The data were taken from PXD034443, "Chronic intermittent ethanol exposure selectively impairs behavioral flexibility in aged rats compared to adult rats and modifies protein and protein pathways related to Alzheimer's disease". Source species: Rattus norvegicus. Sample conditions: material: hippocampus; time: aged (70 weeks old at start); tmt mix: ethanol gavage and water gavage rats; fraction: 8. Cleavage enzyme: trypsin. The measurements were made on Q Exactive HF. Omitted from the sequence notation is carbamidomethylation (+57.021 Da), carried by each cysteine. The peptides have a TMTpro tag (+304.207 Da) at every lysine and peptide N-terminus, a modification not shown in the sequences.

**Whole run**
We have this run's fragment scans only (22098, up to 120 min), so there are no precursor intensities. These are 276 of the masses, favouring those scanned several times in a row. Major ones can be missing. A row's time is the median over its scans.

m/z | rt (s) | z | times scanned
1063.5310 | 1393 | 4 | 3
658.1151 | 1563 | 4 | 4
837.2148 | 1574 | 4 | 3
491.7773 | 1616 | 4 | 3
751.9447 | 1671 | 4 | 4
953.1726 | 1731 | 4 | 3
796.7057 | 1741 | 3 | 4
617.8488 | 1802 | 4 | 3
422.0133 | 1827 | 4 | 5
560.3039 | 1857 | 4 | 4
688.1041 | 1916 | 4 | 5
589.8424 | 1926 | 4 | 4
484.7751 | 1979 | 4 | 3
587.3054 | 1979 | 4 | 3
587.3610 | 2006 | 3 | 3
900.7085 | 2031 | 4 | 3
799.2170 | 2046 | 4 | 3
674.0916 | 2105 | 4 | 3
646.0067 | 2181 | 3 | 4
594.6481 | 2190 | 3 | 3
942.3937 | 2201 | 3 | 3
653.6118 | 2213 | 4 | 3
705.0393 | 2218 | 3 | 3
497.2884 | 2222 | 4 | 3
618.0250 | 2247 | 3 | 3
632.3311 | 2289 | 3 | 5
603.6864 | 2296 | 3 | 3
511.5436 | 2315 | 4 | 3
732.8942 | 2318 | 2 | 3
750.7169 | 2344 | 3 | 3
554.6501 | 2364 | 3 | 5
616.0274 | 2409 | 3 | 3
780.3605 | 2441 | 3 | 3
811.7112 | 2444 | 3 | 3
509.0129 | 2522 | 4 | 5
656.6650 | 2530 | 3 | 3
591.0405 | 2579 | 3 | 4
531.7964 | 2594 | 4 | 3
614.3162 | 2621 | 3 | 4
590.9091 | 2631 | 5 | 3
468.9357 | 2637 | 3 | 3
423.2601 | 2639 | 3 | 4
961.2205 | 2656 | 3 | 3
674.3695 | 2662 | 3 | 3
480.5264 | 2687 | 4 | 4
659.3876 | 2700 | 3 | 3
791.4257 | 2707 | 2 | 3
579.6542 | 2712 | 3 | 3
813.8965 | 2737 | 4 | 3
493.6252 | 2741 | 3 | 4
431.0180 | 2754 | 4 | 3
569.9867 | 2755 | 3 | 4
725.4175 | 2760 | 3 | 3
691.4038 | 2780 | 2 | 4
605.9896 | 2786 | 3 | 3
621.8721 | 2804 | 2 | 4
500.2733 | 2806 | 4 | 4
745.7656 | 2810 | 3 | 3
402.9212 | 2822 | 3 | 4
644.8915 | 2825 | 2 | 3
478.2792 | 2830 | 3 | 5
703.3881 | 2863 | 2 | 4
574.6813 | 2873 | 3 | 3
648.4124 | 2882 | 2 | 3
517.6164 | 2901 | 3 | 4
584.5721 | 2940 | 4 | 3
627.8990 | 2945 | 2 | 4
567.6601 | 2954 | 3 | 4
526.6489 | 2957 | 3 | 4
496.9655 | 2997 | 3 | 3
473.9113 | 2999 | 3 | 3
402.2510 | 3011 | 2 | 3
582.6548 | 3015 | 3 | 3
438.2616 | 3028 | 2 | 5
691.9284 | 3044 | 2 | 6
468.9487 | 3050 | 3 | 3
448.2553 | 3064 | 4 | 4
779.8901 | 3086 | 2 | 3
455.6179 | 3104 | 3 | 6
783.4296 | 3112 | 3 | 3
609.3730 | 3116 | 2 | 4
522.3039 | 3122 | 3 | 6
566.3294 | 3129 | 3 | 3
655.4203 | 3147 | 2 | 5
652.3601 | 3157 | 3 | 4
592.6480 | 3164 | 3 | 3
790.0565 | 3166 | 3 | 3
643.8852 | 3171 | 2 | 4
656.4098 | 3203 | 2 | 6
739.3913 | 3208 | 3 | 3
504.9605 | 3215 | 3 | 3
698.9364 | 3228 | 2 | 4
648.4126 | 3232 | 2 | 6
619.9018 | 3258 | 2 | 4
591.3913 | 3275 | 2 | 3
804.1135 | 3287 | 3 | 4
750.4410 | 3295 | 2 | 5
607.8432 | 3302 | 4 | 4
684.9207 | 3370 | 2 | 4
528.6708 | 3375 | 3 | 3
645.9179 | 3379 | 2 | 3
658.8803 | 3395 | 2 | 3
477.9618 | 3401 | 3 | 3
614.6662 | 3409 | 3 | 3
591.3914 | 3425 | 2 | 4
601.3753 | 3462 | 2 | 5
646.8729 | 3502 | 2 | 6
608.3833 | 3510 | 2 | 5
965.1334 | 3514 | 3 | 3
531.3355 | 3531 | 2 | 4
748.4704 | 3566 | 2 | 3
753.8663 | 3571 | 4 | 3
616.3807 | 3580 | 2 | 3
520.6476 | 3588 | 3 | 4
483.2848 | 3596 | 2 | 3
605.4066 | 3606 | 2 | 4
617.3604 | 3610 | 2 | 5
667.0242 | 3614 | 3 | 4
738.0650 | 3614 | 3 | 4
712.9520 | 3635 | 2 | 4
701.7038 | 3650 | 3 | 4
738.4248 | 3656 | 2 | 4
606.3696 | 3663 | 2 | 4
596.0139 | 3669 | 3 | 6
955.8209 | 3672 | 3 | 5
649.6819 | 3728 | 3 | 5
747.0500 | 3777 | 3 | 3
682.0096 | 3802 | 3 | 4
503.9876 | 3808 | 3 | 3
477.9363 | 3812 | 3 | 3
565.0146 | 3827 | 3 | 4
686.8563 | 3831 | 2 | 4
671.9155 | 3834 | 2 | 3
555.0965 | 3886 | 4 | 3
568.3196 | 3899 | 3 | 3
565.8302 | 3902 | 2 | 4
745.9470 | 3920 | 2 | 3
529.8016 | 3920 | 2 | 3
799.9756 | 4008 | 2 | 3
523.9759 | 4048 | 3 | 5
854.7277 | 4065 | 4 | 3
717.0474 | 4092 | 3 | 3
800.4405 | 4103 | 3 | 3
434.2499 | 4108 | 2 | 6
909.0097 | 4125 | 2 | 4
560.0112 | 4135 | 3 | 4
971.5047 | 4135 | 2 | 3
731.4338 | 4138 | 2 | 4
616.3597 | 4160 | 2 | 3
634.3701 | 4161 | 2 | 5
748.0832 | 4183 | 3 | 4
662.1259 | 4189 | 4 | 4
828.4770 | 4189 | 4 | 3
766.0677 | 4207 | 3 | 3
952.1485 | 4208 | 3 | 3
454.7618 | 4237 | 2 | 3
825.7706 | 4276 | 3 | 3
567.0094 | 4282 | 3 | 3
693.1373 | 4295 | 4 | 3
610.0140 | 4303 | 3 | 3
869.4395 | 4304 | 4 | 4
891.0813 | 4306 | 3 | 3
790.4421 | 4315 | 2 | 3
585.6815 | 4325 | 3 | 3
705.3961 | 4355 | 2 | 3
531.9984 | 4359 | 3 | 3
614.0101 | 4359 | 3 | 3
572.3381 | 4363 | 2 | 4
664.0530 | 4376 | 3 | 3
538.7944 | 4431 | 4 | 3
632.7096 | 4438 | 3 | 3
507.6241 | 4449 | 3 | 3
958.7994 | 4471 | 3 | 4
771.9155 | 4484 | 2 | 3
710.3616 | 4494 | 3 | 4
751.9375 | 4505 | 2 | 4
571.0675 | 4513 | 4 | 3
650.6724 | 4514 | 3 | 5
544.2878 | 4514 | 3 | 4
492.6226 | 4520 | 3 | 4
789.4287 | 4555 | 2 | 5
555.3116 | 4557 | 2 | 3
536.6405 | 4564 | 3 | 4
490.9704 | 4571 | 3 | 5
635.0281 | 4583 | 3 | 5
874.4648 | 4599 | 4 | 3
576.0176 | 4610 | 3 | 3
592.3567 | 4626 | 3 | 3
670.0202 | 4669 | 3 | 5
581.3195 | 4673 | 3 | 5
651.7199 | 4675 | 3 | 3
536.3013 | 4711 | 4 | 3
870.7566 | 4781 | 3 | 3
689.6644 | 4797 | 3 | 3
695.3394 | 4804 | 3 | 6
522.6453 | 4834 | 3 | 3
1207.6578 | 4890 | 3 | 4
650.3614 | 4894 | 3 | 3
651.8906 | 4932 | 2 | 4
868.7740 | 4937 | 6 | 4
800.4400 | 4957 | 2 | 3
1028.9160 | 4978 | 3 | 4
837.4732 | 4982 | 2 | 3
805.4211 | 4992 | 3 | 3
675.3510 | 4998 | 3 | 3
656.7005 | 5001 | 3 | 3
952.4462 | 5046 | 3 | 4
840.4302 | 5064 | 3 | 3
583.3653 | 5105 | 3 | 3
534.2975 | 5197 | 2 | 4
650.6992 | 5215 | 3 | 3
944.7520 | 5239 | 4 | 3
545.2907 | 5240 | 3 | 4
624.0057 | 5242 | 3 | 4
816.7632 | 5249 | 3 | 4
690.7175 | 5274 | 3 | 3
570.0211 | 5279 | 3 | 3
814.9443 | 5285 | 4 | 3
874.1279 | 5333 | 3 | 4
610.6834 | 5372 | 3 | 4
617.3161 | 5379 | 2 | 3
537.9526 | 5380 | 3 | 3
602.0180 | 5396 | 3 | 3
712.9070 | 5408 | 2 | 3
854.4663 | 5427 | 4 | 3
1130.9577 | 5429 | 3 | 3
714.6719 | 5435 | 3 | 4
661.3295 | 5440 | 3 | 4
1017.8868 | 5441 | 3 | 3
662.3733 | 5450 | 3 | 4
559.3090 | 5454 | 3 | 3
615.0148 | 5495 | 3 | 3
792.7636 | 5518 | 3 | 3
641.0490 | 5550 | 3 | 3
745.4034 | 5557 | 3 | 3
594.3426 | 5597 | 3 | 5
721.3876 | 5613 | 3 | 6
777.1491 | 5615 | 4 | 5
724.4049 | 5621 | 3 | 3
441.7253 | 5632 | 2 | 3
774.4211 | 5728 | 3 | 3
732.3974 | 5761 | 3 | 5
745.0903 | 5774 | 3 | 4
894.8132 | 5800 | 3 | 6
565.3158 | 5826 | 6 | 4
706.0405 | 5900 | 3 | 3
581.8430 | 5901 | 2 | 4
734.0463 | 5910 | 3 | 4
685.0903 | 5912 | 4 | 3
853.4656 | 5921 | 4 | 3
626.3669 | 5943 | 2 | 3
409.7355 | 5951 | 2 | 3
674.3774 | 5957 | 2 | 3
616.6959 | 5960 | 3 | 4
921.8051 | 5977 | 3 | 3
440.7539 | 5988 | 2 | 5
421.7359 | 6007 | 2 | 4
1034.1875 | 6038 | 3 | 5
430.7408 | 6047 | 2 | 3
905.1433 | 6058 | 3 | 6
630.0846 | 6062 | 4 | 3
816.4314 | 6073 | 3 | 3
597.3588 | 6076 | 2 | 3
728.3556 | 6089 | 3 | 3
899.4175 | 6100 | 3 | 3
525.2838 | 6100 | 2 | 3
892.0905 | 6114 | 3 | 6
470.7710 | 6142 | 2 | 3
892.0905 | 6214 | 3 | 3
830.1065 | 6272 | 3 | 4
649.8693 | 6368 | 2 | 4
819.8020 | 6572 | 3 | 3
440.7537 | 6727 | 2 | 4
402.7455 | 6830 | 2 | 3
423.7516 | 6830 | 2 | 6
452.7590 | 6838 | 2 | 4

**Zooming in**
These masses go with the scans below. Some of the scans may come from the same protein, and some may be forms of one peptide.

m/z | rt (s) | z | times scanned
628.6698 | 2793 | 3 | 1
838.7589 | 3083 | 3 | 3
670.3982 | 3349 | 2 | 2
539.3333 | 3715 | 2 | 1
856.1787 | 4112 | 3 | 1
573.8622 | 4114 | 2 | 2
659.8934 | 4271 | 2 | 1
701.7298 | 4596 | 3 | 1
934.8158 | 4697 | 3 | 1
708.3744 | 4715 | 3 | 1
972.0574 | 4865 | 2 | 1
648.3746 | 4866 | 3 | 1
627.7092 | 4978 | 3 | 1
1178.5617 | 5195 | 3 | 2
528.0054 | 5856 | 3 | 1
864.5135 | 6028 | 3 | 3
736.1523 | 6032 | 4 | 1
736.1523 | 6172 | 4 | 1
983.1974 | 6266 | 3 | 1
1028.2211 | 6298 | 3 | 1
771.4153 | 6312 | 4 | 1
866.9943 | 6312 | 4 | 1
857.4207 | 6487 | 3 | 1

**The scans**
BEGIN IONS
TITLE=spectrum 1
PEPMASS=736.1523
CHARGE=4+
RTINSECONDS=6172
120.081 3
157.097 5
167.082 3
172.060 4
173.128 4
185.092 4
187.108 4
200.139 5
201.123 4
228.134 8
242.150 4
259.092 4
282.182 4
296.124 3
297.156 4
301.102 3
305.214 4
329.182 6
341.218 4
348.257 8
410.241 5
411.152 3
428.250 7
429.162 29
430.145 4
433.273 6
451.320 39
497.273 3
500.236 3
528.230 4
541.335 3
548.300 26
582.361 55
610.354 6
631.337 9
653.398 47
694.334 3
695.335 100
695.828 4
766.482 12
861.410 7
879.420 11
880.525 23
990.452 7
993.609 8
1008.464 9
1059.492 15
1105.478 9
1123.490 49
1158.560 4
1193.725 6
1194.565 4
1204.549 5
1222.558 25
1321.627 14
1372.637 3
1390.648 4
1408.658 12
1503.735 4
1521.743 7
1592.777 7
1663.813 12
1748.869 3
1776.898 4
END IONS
Best hit: QDM[+15.9949]PSEDVVSLQVSLINLAMK
Confidence: near certain, 99%
Other contenders: -
Interpreted peaks: b3 = 695.335; y2 = 582.361; b7 = 1123.490; y3 = 653.398; y1 = 451.320; int. PSED = 429.162; b2 = 548.300; b8 = 1222.558; y5 = 880.525; b7-CH4SO = 1059.492; b9 = 1321.627; b10 = 1408.658; y4 = 766.482; b5 = 879.420; b3-CH4SO = 631.337; b7-H2O = 1105.478; b6 = 1008.464; y6 = 993.609; int. QV = 228.134; b11 = 1521.743; int. VSLQ = 428.250; b6-H2O = 990.452; b5-H2O = 861.410; y8 = 1193.725; b1 = 433.273; int. SLQ = 329.182; int. QV-CO = 200.139; int. PS-CO = 157.097; b8-H2O = 1204.549; int. VS = 187.108; b8-CH4SO = 1158.560; b10-H2O = 1390.648; int. SL = 201.123; whole tag = 305.214; int. LQ = 242.150; a8 = 1194.565; b11-H2O = 1503.735; int. LQV = 341.218; int. SL-CO = 173.128; int. PSEDV = 528.230; int. PS = 185.092; int. PS-H2O = 167.082; b13 = 1748.869

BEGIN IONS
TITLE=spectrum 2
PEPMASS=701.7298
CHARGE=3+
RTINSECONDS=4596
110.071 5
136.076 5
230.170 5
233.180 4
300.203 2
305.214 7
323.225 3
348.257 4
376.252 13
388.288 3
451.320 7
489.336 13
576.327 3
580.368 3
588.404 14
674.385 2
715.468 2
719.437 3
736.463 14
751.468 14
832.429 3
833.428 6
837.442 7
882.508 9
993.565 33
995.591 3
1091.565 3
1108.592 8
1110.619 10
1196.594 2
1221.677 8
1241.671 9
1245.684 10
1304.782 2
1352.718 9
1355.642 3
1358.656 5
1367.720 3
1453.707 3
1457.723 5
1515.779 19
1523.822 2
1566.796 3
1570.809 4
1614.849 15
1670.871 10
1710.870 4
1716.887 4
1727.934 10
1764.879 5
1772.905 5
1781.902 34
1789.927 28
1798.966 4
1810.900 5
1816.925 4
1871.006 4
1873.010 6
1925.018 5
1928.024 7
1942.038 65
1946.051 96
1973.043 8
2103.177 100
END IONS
Best hit: AIVYMIDAADREK
Confidence: near certain, 99%
Other contenders: -
Interpreted peaks: precursor = 2103.177; y6 = 993.565; y10 = 1515.779; y11 = 1614.849; b4 = 751.468; y3 = 736.463; b3 = 588.404; b1 = 376.252; b2 = 489.336; y12 = 1727.934; b7 = 1110.619; y9 = 1352.718; b5 = 882.508; y8 = 1221.677; y7 = 1108.592; y1 = 451.320; whole tag = 305.214; imm Y = 136.076; a1 = 348.257; b10 = 1367.720; y2 = 580.368; y3-NH3 = 719.437; b6 = 995.591; y7-NH3 = 1091.565; b11 = 1523.822

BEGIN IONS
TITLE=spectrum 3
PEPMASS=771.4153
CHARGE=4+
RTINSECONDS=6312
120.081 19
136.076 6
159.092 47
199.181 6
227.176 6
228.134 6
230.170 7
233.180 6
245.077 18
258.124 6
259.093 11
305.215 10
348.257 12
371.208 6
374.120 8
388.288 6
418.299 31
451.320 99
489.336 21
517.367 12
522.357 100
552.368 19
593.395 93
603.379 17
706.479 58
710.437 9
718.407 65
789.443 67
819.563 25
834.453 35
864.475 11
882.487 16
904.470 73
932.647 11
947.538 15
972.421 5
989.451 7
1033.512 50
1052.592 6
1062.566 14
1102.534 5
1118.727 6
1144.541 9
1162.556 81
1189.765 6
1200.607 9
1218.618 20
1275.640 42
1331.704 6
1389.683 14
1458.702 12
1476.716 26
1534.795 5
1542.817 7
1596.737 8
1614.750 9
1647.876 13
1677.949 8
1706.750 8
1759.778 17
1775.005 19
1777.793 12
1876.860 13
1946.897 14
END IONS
Best hit: LANDADEELNSCSAVAWLILAAK
Confidence: near certain, 99%
Other contenders: -
Interpreted peaks: y2 = 522.357; y1 = 451.320; y3 = 593.395; b8 = 1162.556; b6 = 904.470; b5 = 789.443; b4 = 718.407; y4 = 706.479; b7 = 1033.512; imm W = 159.092; b9 = 1275.640; b1 = 418.299; b11 = 1476.716; y5 = 819.563; b2 = 489.336; int. DE = 245.077; b3 = 603.379; b16-H2O = 1946.897; b10 = 1389.683; b15-NH3 = 1876.860; b11-H2O = 1458.702; b14-NH3 = 1777.793; int. EE = 259.093; y6 = 932.647; whole tag = 305.215; b8-H2O = 1144.541; int. DEE = 374.120; b13-NH3 = 1706.750; int. LI-CO = 199.181; int. AW = 258.124; int. LN = 228.134; y8 = 1189.765; int. LI = 227.176; y7 = 1118.727; int. AWL = 371.208

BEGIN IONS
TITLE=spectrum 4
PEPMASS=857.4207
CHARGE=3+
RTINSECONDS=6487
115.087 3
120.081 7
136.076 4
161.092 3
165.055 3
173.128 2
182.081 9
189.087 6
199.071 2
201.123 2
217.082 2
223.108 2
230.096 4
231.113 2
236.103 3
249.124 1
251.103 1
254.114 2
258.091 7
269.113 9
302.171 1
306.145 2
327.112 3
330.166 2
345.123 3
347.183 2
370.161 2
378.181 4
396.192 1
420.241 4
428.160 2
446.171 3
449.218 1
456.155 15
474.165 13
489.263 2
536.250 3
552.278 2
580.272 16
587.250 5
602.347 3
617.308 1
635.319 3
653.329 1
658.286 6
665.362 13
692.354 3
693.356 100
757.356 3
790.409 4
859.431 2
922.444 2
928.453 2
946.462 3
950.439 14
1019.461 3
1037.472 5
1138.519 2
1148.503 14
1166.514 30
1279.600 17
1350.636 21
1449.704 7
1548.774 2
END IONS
Best hit: DCIPCSELAVVSAFFTVTSY
Confidence: near certain, 99%
Other contenders: -
Interpreted peaks: b3 = 693.356; b7 = 1166.514; b9 = 1350.636; b8 = 1279.600; b2 = 580.272; b7-H2O = 1148.503; b5 = 950.439; int. PCSE = 474.165; a3 = 665.362; y1 = 182.081; y2 = 269.113; imm F = 120.081; int. PC = 258.091; b10 = 1449.704; int. PCSELA = 658.286; int. TS = 189.087; int. PCSEL = 587.250; b6 = 1037.472; imm Y = 136.076; int. FFT-H2O = 378.181; b1 = 420.241; int. PC-CO = 230.096; b4 = 790.409; int. PCS-H2O = 327.112; int. TS-CO = 161.092; int. PCS = 345.123; b6-H2O = 1019.461; y3 = 370.161; int. SAF = 306.145; int. SE = 217.082; b11 = 1548.774; a2 = 552.278; int. TV = 201.123; a5 = 922.444; int. FT-H2O = 231.113; int. SEL = 330.166; int. SE-H2O = 199.071; a7 = 1138.519; int. TV-CO = 173.128; int. FFT = 396.192; y2-H2O = 251.103; int. FT = 249.124; int. TVT = 302.171

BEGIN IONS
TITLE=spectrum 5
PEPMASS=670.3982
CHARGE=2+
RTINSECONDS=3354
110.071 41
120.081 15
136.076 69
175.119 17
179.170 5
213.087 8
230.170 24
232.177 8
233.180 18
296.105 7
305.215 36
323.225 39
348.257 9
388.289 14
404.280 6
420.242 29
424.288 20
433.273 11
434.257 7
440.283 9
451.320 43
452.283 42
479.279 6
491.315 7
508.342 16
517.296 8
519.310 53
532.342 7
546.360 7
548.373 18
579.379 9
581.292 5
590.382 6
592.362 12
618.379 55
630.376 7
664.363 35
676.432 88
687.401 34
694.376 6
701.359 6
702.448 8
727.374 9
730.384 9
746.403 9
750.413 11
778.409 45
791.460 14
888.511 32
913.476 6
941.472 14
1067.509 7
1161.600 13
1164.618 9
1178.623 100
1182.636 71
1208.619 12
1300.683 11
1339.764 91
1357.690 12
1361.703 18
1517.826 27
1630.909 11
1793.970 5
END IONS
Best hit: FPDPAGK
Confidence: near certain, 99%
Other contenders: -
Interpreted peaks: y4 = 676.432; y1 = 451.320; b1 = 452.283; whole tag = 305.215; b3 = 664.363; y6 = 888.511; a1 = 424.288; y2 = 508.342; imm F = 120.081; y5 = 791.460; y3 = 579.379; y2-NH3 = 491.315

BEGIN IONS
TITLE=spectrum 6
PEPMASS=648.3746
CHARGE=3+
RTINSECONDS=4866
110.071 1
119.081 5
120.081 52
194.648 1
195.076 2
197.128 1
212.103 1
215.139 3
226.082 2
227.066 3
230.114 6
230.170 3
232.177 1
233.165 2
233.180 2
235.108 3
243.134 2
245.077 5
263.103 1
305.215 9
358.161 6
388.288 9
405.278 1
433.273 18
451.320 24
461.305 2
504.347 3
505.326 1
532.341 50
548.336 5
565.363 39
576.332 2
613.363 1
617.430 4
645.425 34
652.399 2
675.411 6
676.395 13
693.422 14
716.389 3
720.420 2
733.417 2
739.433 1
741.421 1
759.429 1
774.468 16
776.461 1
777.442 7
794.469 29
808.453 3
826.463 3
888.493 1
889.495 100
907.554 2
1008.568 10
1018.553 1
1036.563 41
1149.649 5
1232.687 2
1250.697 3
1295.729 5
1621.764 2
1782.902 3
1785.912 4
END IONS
Best hit: QVIEDFITQNK
Confidence: near certain, 99%
Other contenders: -
Interpreted peaks: b5 = 889.495; imm F = 120.081; b2 = 532.341; b6 = 1036.563; y2 = 565.363; b3 = 645.425; y4 = 794.469; y1 = 451.320; b1 = 433.273; b4 = 774.468; y3 = 693.422; y3-NH3 = 676.395; a6 = 1008.568; whole tag = 305.215; y4-NH3 = 777.442; y3-H2O = 675.411; int. TQ = 230.114; int. IED = 358.161; b7 = 1149.649; int. ED = 245.077; y2-NH3 = 548.336; a3 = 617.430; int. IT = 215.139; int. ED-H2O = 227.066; b8 = 1250.697; a2 = 504.347; int. DF-CO = 235.108; y5 = 907.554; b8-H2O = 1232.687; int. IE = 243.134; a1 = 405.278; int. IT-H2O = 197.128; int. DF = 263.103; b6-H2O = 1018.553; y4-H2O = 776.461; int. TQ-H2O = 212.103

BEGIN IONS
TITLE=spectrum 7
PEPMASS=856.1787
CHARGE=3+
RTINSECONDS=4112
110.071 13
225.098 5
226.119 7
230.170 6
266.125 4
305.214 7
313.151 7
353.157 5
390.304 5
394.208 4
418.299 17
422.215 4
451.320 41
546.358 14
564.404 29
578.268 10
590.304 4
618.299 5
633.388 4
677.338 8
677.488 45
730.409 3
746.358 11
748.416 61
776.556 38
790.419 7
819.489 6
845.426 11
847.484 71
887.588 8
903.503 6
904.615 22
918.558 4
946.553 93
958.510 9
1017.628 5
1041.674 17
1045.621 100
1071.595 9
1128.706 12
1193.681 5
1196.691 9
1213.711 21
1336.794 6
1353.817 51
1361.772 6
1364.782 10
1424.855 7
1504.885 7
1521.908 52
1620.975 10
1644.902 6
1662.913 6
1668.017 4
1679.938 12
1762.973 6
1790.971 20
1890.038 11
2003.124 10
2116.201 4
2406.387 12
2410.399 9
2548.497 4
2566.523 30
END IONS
Best hit: LQSDVVVPAPQSHQVLIK
Confidence: near certain, 99%
Other contenders: -
Interpreted peaks: b7 = 1045.621; b6 = 946.553; b5 = 847.484; b4 = 748.416; y11 = 1521.908; y9 = 1353.817; y3 = 677.488; y1 = 451.320; y4 = 776.556; precursor = 2566.523; y2 = 564.404; y5 = 904.615; b9 = 1213.711; b14 = 1790.971; b1 = 418.299; y6 = 1041.674; b2 = 546.358; imm H = 110.071; y7 = 1128.706; b15 = 1890.038; y12 = 1620.975; int. PQSHQ = 578.268; b16 = 2003.124; b9-NH3 = 1196.691; int. PQSHQV = 677.338; y5-NH3 = 887.588; int. PQ = 226.119; int. PQS = 313.151; y10 = 1424.855; whole tag = 305.214; y11-NH3 = 1504.885; b13 = 1662.913; a5 = 819.489; a14 = 1762.973; y9-NH3 = 1336.794; b13-H2O = 1644.902; a1 = 390.304; int. PAPQSH = 618.299; int. QSH = 353.157; a7 = 1017.628; int. SH = 225.098; b3 = 633.388; a6 = 918.558; int. HQ = 266.125; int. PAPQ = 394.208; b17 = 2116.201; b4-H2O = 730.409

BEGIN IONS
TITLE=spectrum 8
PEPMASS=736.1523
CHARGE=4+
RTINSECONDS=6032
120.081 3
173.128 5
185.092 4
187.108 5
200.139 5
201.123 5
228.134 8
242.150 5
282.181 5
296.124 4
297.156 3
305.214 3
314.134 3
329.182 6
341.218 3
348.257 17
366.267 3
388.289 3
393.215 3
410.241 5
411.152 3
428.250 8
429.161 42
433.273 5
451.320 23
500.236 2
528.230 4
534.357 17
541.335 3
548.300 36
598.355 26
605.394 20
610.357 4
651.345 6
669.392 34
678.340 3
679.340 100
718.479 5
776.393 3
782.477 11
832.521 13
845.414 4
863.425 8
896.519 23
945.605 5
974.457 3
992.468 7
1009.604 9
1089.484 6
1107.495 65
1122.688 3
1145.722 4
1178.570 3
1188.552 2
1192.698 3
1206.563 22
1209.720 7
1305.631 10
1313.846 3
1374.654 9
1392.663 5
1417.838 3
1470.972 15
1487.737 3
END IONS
Same precursor as scan 1, but 2 min earlier. A modification may sit on another residue here, which would move the fragments between the two sites. Shared peaks include that scan's b1, b2 and y1.
Best hit: QDMPSEDVVSLQVSLINLAM[+15.9949]K
Confidence: near certain, 99%
Other contenders: -
Interpreted peaks: b3 = 679.340; b7 = 1107.495; int. PSED = 429.161; b2 = 548.300; y3 = 669.392; y2 = 598.355; y1 = 451.320; y5 = 896.519; b8 = 1206.563; y3-CH4SO = 605.394; y2-CH4SO = 534.357; y5-CH4SO = 832.521; y4 = 782.477; b9 = 1305.631; y6 = 1009.604; b10-H2O = 1374.654; b5 = 863.425; int. VSLQ = 428.250; int. QV = 228.134; b6 = 992.468; y8 = 1209.720; int. SLQ = 329.182; b7-H2O = 1089.484; a3 = 651.345; int. SL = 201.123; y6-CH4SO = 945.605; int. QV-CO = 200.139; int. SL-CO = 173.128; y4-CH4SO = 718.479; int. LQ = 242.150; int. VS = 187.108; b10 = 1392.663; b1 = 433.273; y8-CH4SO = 1145.722; int. PSE-H2O = 296.124; int. PSEDV = 528.230; int. PS = 185.092; b5-H2O = 845.414; int. LQV = 341.218; b6-H2O = 974.457; whole tag = 305.214; b11-H2O = 1487.737; b4 = 776.393; y8-NH3 = 1192.698; y7 = 1122.688; int. PSE = 314.134; a8 = 1178.570; b8-H2O = 1188.552

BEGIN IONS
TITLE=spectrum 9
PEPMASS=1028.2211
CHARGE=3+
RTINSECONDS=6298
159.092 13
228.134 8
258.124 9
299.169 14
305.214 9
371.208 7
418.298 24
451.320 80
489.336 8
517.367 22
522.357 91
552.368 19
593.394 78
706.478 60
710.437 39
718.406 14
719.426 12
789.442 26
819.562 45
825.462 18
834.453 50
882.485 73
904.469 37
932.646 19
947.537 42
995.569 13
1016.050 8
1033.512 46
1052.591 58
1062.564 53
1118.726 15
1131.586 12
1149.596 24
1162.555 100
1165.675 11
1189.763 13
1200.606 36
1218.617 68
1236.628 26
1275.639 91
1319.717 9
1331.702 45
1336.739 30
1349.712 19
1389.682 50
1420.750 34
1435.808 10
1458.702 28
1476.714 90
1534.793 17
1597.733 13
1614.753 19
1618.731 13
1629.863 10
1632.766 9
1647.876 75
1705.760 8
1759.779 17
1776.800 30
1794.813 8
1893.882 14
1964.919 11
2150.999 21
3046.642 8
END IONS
Same neutral mass as scan 3, in a different charge state and at about the same time. Shared peaks include scan 3's y1, y2, y3, y4, y5, y6, y7 and y8.
Best hit: LANDADEELNSCSAVAWLILAAK
Confidence: near certain, 99%
Other contenders: -
Interpreted peaks: b8 = 1162.555; b9 = 1275.639; y2 = 522.357; b11 = 1476.714; y1 = 451.320; y3 = 593.394; y4 = 706.478; b10 = 1389.682; b7 = 1033.512; y5 = 819.562; b6 = 904.469; b14-H2O = 1776.800; b11-H2O = 1458.702; b5 = 789.442; b1 = 418.298; b17 = 2150.999; y6 = 932.646; y7 = 1118.726; b15 = 1893.882; b4 = 718.406; b12-H2O = 1618.731; imm W = 159.092; y8 = 1189.763; b16 = 1964.919; int. AW = 258.124; whole tag = 305.214; int. LN = 228.134; b14 = 1794.813; b2 = 489.336; b13-H2O = 1705.760; int. AWL = 371.208

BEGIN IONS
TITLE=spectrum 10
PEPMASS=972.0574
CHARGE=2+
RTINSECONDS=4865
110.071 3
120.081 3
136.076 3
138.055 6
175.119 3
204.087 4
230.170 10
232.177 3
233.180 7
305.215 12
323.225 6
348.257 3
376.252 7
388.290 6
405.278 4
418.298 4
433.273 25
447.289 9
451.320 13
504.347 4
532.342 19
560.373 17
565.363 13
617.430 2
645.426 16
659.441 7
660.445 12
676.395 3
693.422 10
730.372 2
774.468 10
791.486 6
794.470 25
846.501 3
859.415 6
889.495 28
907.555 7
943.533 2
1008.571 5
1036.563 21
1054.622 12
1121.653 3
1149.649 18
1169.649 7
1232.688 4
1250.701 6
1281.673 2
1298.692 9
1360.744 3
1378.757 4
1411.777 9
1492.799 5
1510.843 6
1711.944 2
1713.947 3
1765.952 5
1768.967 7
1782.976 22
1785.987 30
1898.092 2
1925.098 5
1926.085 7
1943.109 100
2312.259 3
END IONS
Same neutral mass as scan 6, in a different charge state and at about the same time. The peaks in common include that scan's b6, b7, b8, y1, y2, y3, y4 and y5.
Best hit: QVIEDFITQNK
Confidence: near certain, 99%
Other contenders: -
Interpreted peaks: precursor = 1943.109; b5 = 889.495; b1 = 433.273; y4 = 794.470; b6 = 1036.563; b2 = 532.342; b7 = 1149.649; b3 = 645.426; y1 = 451.320; y2 = 565.363; whole tag = 305.215; y6 = 1054.622; b4 = 774.468; y3 = 693.422; y8 = 1298.692; y9 = 1411.777; y7 = 1169.649; y5 = 907.555; b8 = 1250.701; y10 = 1510.843; b10 = 1492.799; a6 = 1008.571; a2 = 504.347; a1 = 405.278; b8-H2O = 1232.688; b9 = 1378.757; y3-NH3 = 676.395; imm F = 120.081; a7 = 1121.653; b9-H2O = 1360.744; a3 = 617.430; y8-NH3 = 1281.673

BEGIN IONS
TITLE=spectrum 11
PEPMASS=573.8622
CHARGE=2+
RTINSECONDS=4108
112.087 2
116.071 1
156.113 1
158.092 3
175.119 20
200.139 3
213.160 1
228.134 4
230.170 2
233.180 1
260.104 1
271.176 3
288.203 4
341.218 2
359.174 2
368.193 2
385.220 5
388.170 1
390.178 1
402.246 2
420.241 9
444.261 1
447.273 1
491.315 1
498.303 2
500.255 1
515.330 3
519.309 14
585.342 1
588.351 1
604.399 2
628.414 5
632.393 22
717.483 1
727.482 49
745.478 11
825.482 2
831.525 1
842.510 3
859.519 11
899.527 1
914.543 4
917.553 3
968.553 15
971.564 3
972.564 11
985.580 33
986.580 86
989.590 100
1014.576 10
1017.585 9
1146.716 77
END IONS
Best hit: DVLLNLR
Confidence: near certain, 99%
Other contenders: -
Interpreted peaks: precursor = 1146.716; y6 = 727.482; b3 = 632.393; y1 = 175.119; b2 = 519.309; b4 = 745.478; b5 = 859.519; b1 = 420.241; y3-NH3 = 385.220; y5 = 628.414; y2 = 288.203; y2-NH3 = 271.176; y1-NH3 = 158.092; y4 = 515.330; y3 = 402.246; imm R-NH3 = 112.087; int. LLN = 341.218; a3 = 604.399; y4-NH3 = 498.303; a5 = 831.525; a2 = 491.315; a4 = 717.483

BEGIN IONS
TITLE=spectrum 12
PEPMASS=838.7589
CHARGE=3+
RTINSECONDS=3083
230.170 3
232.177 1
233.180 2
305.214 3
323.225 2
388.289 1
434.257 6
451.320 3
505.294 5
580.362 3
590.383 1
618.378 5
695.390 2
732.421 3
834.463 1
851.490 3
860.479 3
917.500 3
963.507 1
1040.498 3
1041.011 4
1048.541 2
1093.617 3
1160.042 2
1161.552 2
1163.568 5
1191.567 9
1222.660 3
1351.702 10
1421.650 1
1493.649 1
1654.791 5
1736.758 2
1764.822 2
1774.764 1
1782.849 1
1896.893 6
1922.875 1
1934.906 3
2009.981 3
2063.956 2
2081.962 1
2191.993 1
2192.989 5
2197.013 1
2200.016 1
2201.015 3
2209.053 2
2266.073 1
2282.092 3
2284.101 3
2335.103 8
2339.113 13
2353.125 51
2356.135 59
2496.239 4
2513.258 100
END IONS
Best hit: EAINQGMDEELERDEK
Confidence: near certain, 99%
Other contenders: -
Interpreted peaks: y8 = 1351.702; y13 = 1896.893; b1 = 434.257; b3 = 618.378; b8 = 1163.568; y11 = 1654.791; b2 = 505.294; y15(2+) = 1041.011; b4 = 732.421; b14 = 1934.906; whole tag = 305.214; y14 = 2009.981; y4 = 851.490; y2 = 580.362; y7 = 1222.660; b6 = 917.500; y1 = 451.320; y6 = 1093.617; b5 = 860.479; b15 = 2063.956; y3 = 695.390; b7 = 1048.541; y12 = 1782.849; y4-NH3 = 834.463; b10 = 1421.650; y5-NH3 = 963.507; a3 = 590.383

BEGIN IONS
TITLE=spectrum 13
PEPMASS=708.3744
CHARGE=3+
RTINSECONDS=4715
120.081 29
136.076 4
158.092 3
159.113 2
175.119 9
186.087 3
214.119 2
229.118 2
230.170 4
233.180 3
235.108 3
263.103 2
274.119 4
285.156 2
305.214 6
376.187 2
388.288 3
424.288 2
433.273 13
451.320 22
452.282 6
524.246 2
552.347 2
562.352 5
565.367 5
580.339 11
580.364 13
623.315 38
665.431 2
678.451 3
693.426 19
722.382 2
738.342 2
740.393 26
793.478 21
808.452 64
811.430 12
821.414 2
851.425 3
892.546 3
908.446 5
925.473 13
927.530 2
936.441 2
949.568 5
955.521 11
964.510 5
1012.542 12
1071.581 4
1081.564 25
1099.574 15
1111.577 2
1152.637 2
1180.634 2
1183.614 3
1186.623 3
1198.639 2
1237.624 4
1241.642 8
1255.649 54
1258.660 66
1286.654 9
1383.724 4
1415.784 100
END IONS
Best hit: QFLDFGSVNACEK
Confidence: near certain, 99%
Other contenders: -
Interpreted peaks: b4 = 808.452; imm F = 120.081; y3 = 740.393; b7-H2O = 1081.564; y1 = 451.320; b3 = 693.426; b7 = 1099.574; b1 = 433.273; y2 = 580.364; y5 = 925.473; b6 = 1012.542; y4 = 811.430; b5 = 955.521; b2 = 580.339; whole tag = 305.214; y2-H2O = 562.352; y5-NH3 = 908.446; b10 = 1383.724; a7 = 1071.581; int. NA-CO = 158.092; int. DF-CO = 235.108; int. NA = 186.087; y7 = 1111.577; a5 = 927.530; b8-H2O = 1180.634; a2 = 552.347; int. DF = 263.103; b8 = 1198.639; int. VN = 214.119; int. VNA = 285.156; int. FLD = 376.187; y3-H2O = 722.382; a3 = 665.431; int. LD = 229.118
Looks chimeric with: FIIDVGYER (2+), giving y1 = 175.119; y4 = 524.246; b2 = 565.367; y5 = 623.315; b3 = 678.451; y6 = 738.342; b4 = 793.478; y7 = 851.425; b5 = 892.546; b6 = 949.568; y8 = 964.510

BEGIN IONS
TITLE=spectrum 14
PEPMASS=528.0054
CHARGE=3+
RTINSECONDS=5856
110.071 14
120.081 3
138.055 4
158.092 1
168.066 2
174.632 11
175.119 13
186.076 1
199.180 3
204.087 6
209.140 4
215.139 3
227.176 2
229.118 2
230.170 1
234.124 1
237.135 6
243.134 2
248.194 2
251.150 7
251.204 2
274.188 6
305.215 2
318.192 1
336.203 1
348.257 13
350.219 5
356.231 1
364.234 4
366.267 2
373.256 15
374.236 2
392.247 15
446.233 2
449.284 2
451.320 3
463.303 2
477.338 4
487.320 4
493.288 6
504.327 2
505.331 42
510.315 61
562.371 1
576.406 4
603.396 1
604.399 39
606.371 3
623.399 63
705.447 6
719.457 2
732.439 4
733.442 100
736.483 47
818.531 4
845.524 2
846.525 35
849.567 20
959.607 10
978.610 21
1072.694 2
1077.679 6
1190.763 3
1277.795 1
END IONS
Best hit: unknown

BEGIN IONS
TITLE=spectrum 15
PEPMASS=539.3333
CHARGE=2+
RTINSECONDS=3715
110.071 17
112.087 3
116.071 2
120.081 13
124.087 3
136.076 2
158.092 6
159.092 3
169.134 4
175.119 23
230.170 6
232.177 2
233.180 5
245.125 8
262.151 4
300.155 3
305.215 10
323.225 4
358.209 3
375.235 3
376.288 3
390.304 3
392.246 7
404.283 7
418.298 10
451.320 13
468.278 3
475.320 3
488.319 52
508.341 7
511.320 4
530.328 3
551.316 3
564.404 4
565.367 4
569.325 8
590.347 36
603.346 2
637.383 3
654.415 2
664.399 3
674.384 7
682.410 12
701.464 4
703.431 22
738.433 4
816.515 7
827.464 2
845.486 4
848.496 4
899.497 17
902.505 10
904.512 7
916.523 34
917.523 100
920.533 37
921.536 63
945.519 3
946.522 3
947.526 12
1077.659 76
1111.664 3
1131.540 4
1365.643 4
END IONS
Best hit: VADLLSR
Confidence: near certain, 99%
Other contenders: -
Interpreted peaks: precursor = 1077.659; y4 = 488.319; b3 = 590.347; y1 = 175.119; b4 = 703.431; whole tag = 305.215; y2-NH3 = 245.125; b5 = 816.515; y6 = 674.384; b1 = 404.283; y1-NH3 = 158.092; y2 = 262.151; imm R-NH3 = 112.087; precursor-H2O(2+) = 530.328; y3-NH3 = 358.209; int. ADL = 300.155; b2 = 475.320; a1 = 376.288; y3 = 375.235; y5 = 603.346

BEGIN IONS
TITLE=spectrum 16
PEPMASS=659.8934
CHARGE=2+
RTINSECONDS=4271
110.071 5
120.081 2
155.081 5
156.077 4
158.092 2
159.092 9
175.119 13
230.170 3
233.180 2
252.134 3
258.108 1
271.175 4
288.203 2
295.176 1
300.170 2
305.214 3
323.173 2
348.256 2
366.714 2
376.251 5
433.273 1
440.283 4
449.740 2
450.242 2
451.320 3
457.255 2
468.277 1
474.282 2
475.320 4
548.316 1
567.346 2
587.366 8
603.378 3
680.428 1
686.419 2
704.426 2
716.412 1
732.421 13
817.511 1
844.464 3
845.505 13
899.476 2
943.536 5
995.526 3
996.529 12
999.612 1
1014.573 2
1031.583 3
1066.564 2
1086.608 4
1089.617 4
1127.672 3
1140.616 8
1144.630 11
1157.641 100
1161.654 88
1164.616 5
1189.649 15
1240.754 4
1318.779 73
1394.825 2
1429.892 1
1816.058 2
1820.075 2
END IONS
Best hit: AVQELWLR
Confidence: near certain, 99%
Other contenders: -
Interpreted peaks: precursor = 1318.779; b4 = 732.421; y1 = 175.119; b5 = 845.505; imm W = 159.092; y4 = 587.366; b1 = 376.251; y7 = 943.536; y2-NH3 = 271.175; b2 = 475.320; b3 = 603.378; y6 = 844.464; whole tag = 305.214; b6 = 1031.583; y3-NH3 = 457.255; a1 = 348.256; y1-NH3 = 158.092; y3 = 474.282; a4 = 704.426; y2 = 288.203; a5 = 817.511; y5 = 716.412

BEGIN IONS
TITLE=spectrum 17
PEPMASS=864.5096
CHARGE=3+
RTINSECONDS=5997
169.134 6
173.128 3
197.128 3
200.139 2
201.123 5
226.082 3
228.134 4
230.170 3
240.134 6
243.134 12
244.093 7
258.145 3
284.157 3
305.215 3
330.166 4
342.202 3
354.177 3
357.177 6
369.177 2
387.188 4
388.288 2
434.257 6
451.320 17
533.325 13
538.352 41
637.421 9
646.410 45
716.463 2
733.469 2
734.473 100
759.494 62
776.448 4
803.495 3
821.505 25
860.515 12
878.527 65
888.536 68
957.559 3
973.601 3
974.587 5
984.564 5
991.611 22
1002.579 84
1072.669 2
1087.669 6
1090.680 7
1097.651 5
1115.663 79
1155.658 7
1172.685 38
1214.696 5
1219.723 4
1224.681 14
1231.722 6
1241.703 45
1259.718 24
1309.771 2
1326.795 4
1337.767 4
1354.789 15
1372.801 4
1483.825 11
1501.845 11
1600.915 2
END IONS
Best hit: EVLLENLGSLEVLGSPVSK
Confidence: near certain, 99%
Other contenders: -
Interpreted peaks: y4 = 734.473; b6 = 1002.579; b7 = 1115.663; b5 = 888.536; y6 = 878.527; b4 = 759.494; b3 = 646.410; b9-H2O = 1241.703; y2 = 538.352; b8 = 1172.685; y5 = 821.505; b9 = 1259.718; y7 = 991.611; y1 = 451.320; b10-H2O = 1354.789; b2 = 533.325; y6-H2O = 860.515; int. LE = 243.134; b11-H2O = 1483.825; b11 = 1501.845; y3 = 637.421; y8 = 1090.680; b8-NH3 = 1155.658; int. EN = 244.093; int. PV-CO = 169.134; b1 = 434.257; int. LGS-H2O = 240.134; a7 = 1087.669; int. LEN = 357.177; a9 = 1231.722; b6-H2O = 984.564; b7-H2O = 1097.651; int. SL = 201.123; y7-NH3 = 974.587; int. GSLE = 387.188; int. SLE = 330.166; y9 = 1219.723; b10 = 1372.801; int. NL = 228.134; y5-H2O = 803.495; int. SL-CO = 173.128; int. PV = 197.128; int. LGS = 258.145; whole tag = 305.215; y7-H2O = 973.601; int. EN-H2O = 226.082; int. LEV = 342.202; b12 = 1600.915; y4-H2O = 716.463; int. NL-CO = 200.139; y8-H2O = 1072.669

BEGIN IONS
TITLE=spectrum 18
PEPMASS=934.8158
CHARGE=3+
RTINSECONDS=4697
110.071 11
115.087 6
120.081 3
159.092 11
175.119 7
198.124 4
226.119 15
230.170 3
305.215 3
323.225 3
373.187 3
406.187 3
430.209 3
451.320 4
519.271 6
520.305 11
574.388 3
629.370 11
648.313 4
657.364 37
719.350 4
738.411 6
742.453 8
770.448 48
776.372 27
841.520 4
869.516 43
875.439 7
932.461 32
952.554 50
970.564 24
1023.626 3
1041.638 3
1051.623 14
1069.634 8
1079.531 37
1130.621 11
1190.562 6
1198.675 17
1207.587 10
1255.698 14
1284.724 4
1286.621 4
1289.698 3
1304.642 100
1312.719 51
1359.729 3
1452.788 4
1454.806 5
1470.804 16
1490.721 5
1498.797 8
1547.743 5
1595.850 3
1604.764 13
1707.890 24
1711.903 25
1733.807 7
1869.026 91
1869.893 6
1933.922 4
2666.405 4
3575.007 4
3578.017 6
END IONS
Best hit: TNHLVTVEGGWPQFGVGAEICAR
Confidence: near certain, 99%
Other contenders: -
Interpreted peaks: y12 = 1304.642; b10 = 1312.719; b6-H2O = 952.554; b4 = 770.448; b5 = 869.516; y10 = 1079.531; b3 = 657.364; y9 = 932.461; y7 = 776.372; b6 = 970.564; b8 = 1198.675; a11 = 1470.804; int. PQ = 226.119; b7-H2O = 1051.623; b9 = 1255.698; y15 = 1604.764; imm H = 110.071; a3 = 629.370; imm W = 159.092; b2 = 520.305; y11 = 1207.587; b11 = 1498.797; a4 = 742.453; b7 = 1069.634; y8 = 875.439; y16 = 1733.807; y1 = 175.119; y4 = 519.271; y11-NH3 = 1190.562; y14 = 1547.743; y13 = 1490.721; int. PQ-CO = 198.124; a5 = 841.520; y12-H2O = 1286.621; y5 = 648.313; a10 = 1284.724; y6 = 719.350; y18 = 1933.922; int. PQF = 373.187; y3 = 406.187; b12 = 1595.850; int. PQFG = 430.209; a7 = 1041.638; whole tag = 305.215; imm F = 120.081

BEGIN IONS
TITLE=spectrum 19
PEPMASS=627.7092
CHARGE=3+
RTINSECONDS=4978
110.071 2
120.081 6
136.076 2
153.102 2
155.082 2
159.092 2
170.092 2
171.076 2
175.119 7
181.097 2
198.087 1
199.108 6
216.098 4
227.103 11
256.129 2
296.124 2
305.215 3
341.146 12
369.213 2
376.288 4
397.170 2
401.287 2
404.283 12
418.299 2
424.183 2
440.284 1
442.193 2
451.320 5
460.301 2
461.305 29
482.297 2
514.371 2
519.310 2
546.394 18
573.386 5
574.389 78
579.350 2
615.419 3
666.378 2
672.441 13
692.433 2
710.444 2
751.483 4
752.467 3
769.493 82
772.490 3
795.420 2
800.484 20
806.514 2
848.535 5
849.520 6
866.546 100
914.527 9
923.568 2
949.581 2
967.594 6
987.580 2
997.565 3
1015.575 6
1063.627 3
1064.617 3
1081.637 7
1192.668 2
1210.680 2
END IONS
Best hit: VGLPENTPPGTLLLR
Confidence: near certain, 99%
Other contenders: -
Interpreted peaks: y8 = 866.546; y7 = 769.493; b3 = 574.389; b2 = 461.305; b5 = 800.484; a3 = 546.394; y6 = 672.441; b1 = 404.283; int. PEN = 341.146; int. PE = 227.103; b6 = 914.527; y10 = 1081.637; y1 = 175.119; y8-NH3 = 849.520; y9 = 967.594; int. TP = 199.108; b7 = 1015.575; y8-H2O = 848.535; y7-H2O = 751.483; int. NT = 216.098; a1 = 376.288; a5 = 772.490; y10-NH3 = 1064.617; whole tag = 305.215; y5 = 615.419; y10-H2O = 1063.627; y7-NH3 = 752.467; b7-H2O = 997.565; int. PGTLL = 482.297; y4 = 514.371; int. PENT = 442.193; int. TP-H2O = 181.097; y11 = 1210.680; int. PPGTLL = 579.350; y3 = 401.287; y9-H2O = 949.581; int. PGT = 256.129; int. PG = 155.082; int. PGTL = 369.213; a7 = 987.580; int. NT-H2O = 198.087

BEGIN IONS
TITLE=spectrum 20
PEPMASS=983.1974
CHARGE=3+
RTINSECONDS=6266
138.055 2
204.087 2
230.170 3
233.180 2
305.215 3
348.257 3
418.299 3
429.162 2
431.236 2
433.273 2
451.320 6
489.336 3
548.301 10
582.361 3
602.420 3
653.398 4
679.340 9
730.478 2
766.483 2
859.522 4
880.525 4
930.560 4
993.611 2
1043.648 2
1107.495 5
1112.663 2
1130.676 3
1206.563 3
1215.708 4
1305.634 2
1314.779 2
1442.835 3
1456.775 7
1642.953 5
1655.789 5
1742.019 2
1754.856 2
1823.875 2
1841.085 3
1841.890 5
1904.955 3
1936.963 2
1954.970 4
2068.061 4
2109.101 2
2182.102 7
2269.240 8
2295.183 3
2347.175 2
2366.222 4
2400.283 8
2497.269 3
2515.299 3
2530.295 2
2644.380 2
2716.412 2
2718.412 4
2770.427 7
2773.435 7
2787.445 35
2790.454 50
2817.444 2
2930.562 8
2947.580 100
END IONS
Best hit: none found

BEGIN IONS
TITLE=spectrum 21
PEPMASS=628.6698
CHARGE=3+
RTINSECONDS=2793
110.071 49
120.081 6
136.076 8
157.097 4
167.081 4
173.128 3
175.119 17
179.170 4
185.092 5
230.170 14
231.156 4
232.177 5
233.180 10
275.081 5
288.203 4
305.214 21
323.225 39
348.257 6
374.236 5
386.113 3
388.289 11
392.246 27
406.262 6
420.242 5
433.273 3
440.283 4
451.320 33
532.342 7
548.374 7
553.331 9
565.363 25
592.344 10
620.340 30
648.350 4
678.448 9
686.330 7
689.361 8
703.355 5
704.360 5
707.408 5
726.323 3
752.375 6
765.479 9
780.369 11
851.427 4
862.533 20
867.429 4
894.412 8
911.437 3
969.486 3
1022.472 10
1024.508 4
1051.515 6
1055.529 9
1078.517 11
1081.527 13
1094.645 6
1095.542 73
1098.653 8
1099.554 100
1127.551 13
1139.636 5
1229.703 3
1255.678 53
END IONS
Best hit: SPMCNQPSINK
Confidence: near certain, 99%
Other contenders: -
Interpreted peaks: y1 = 451.320; b3 = 620.340; b1 = 392.246; y2 = 565.363; whole tag = 305.214; y5 = 862.533; b4 = 780.369; a3 = 592.344; b6 = 1022.472; y4 = 765.479; y3 = 678.448; b5 = 894.412; a4 = 752.375; y4-H2O(2+) = 374.236

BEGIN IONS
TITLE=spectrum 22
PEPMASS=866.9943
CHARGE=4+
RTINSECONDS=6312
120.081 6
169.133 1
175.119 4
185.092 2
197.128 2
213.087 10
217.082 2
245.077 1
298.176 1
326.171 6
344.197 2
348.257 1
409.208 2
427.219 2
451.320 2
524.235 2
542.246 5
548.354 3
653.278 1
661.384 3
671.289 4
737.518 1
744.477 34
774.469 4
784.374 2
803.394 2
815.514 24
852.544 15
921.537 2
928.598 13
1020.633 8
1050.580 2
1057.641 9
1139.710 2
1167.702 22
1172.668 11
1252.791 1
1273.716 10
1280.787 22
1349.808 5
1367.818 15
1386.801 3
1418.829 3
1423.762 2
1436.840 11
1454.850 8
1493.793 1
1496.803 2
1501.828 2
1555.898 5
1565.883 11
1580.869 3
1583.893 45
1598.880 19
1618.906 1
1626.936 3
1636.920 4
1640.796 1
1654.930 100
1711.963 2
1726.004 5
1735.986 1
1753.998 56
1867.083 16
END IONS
Best hit: KDPAFLSSEAVLPDLTDELAPVFLLR
Confidence: near certain, 99%
Other contenders: -
Interpreted peaks: b10 = 1654.930; b11 = 1753.998; b9 = 1583.893; y6 = 744.477; y7 = 815.514; b6 = 1280.787; b5 = 1167.702; y14 = 1598.880; b12 = 1867.083; b7 = 1367.818; b2 = 852.544; y8 = 928.598; y10 = 1172.668; b9-H2O = 1565.883; b8-H2O = 1436.840; y11 = 1273.716; int. DP = 213.087; y9 = 1057.641; b4 = 1020.633; b8 = 1454.850; int. LPD = 326.171; imm F = 120.081; a11 = 1726.004; a9 = 1555.898; b7-H2O = 1349.808; int. PDLTD = 542.246; b10-H2O = 1636.920; int. PDLTDE = 671.289; y1 = 175.119; a10 = 1626.936; y12 = 1386.801; y14-H2O = 1580.869; y4 = 548.354; int. PDLT = 427.219; y13 = 1501.828; int. SE = 217.082; y15 = 1711.963; int. DP-CO = 185.092; a5 = 1139.710; int. PV = 197.128; int. PVF = 344.197; b11-H2O = 1735.986; int. DE = 245.077; int. PV-CO = 169.133; a6 = 1252.791; b1 = 737.518

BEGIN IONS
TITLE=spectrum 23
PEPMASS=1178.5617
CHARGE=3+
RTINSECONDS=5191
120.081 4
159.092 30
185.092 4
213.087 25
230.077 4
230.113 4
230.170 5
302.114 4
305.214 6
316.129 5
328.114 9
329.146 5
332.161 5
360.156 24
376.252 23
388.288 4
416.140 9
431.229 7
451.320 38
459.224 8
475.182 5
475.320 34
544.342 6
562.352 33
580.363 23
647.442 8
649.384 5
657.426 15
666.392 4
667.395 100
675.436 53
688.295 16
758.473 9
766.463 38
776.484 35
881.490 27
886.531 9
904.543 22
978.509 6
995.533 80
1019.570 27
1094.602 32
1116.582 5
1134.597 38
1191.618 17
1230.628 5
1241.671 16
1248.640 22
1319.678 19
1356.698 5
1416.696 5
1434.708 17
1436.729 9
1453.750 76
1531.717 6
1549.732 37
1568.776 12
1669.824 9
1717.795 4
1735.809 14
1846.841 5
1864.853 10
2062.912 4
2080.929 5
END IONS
Best hit: AVSITQDDGGADDWETDPDFVNDVSEK
Confidence: near certain, 99%
Other contenders: -
Interpreted peaks: y3 = 667.395; y6 = 995.533; y10 = 1453.750; b4 = 675.436; y1 = 451.320; b8 = 1134.597; y4 = 766.463; b13 = 1549.732; b5 = 776.484; b2 = 475.320; b3 = 562.352; y7 = 1094.602; imm W = 159.092; y5 = 881.490; b7 = 1019.570; int. DP = 213.087; int. PDF = 360.156; y2 = 580.363; b1 = 376.252; b10 = 1248.640; b6 = 904.543; b11 = 1319.678; b9 = 1191.618; b12 = 1434.708; y8 = 1241.671; int. PDFVND = 688.295; b4-H2O = 657.426; b14 = 1735.809; y11 = 1568.776; b15 = 1864.853; int. QDDG = 416.140; int. DPD = 328.114; b5-H2O = 758.473; y12 = 1669.824; b6-H2O = 886.531; y10-NH3 = 1436.729; a4 = 647.442; int. PDFV = 459.224; b13-H2O = 1531.717; y6-NH3 = 978.509; b3-H2O = 544.342; whole tag = 305.214; b17 = 2080.929; y9 = 1356.698; int. WE = 316.129; b12-H2O = 1416.696; b15-H2O = 1846.841; int. VND = 329.146; y3-H2O = 649.384; int. DPDF = 475.182; b10-H2O = 1230.628; b8-H2O = 1116.582; b17-H2O = 2062.912; int. DW = 302.114; b14-H2O = 1717.795; imm F = 120.081; int. DP-CO = 185.092; int. ND = 230.077; int. TQ = 230.113

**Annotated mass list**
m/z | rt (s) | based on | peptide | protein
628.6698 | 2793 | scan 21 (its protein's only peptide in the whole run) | SPMCNQPSINK | Pde4d (rests on one peptide)
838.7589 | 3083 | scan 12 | EAINQGMDEELERDEK | Pdhb
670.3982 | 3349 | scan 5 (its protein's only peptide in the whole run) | FPDPAGK | Alg1 (rests on one peptide)
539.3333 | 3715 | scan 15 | VADLLSR | Pcdhgc5
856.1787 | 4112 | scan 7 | LQSDVVVPAPQSHQVLIK | Cryz
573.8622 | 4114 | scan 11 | DVLLNLR | Wfs1
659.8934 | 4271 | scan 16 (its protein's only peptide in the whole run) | AVQELWLR | Eci1 (rests on one peptide)
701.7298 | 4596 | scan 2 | AIVYMIDAADREK | Arl8b
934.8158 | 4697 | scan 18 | TNHLVTVEGGWPQFGVGAEICAR | Pdhb
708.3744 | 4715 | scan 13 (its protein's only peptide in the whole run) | QFLDFGSVNACEK | Pdk1 (rests on one peptide)
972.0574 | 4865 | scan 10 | QVIEDFITQNK | Dnajc16
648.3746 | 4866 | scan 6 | QVIEDFITQNK | Dnajc16
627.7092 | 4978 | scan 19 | VGLPENTPPGTLLLR | Pcdhgc5
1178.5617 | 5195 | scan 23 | AVSITQDDGGADDWETDPDFVNDVSEK | Cttn
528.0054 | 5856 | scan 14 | unassigned | -
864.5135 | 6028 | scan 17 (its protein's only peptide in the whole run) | EVLLENLGSLEVLGSPVSK | Zfp483 (rests on one peptide)
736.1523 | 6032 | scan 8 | QDMPSEDVVSLQVSLINLAM[+15.9949]K | Vps35
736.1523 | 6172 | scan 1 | QDM[+15.9949]PSEDVVSLQVSLINLAMK | Vps35
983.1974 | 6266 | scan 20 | unassigned | -
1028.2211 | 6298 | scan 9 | LANDADEELNSCSAVAWLILAAK | Wfs1
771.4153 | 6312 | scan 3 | LANDADEELNSCSAVAWLILAAK | Wfs1
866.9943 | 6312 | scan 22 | KDPAFLSSEAVLPDLTDELAPVFLLR | Dnajc16
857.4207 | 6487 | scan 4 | DCIPCSELAVVSAFFTVTSY | Wfs1

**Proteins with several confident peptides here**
- Scans 3, 4, 9 and 11: 3 peptides of Wolframin ER transmembrane glycoprotein (Wfs1, E9PT53). These scans cover residues 167-189, 480-499 and 865-871 of its 943 residues.
- Scans 6, 10 and 22: 2 peptides of DnaJ homolog subfamily C member 16 (Dnajc16, Q5FVM7). These scans cover residues 345-355 and 484-509 of its 771 residues.
- Scans 12 and 18: 2 peptides of Pyruvate dehydrogenase E1 component subunit beta, mitochondrial (Pdhb, P49432). These scans cover residues 37-52 and 286-308 of its 359 residues.
- Scans 15 and 19: 2 peptides of Protocadherin gamma-C5 (Pcdhgc5, C6JUM5). These scans cover residues 56-62 and 249-263 of its 944 residues.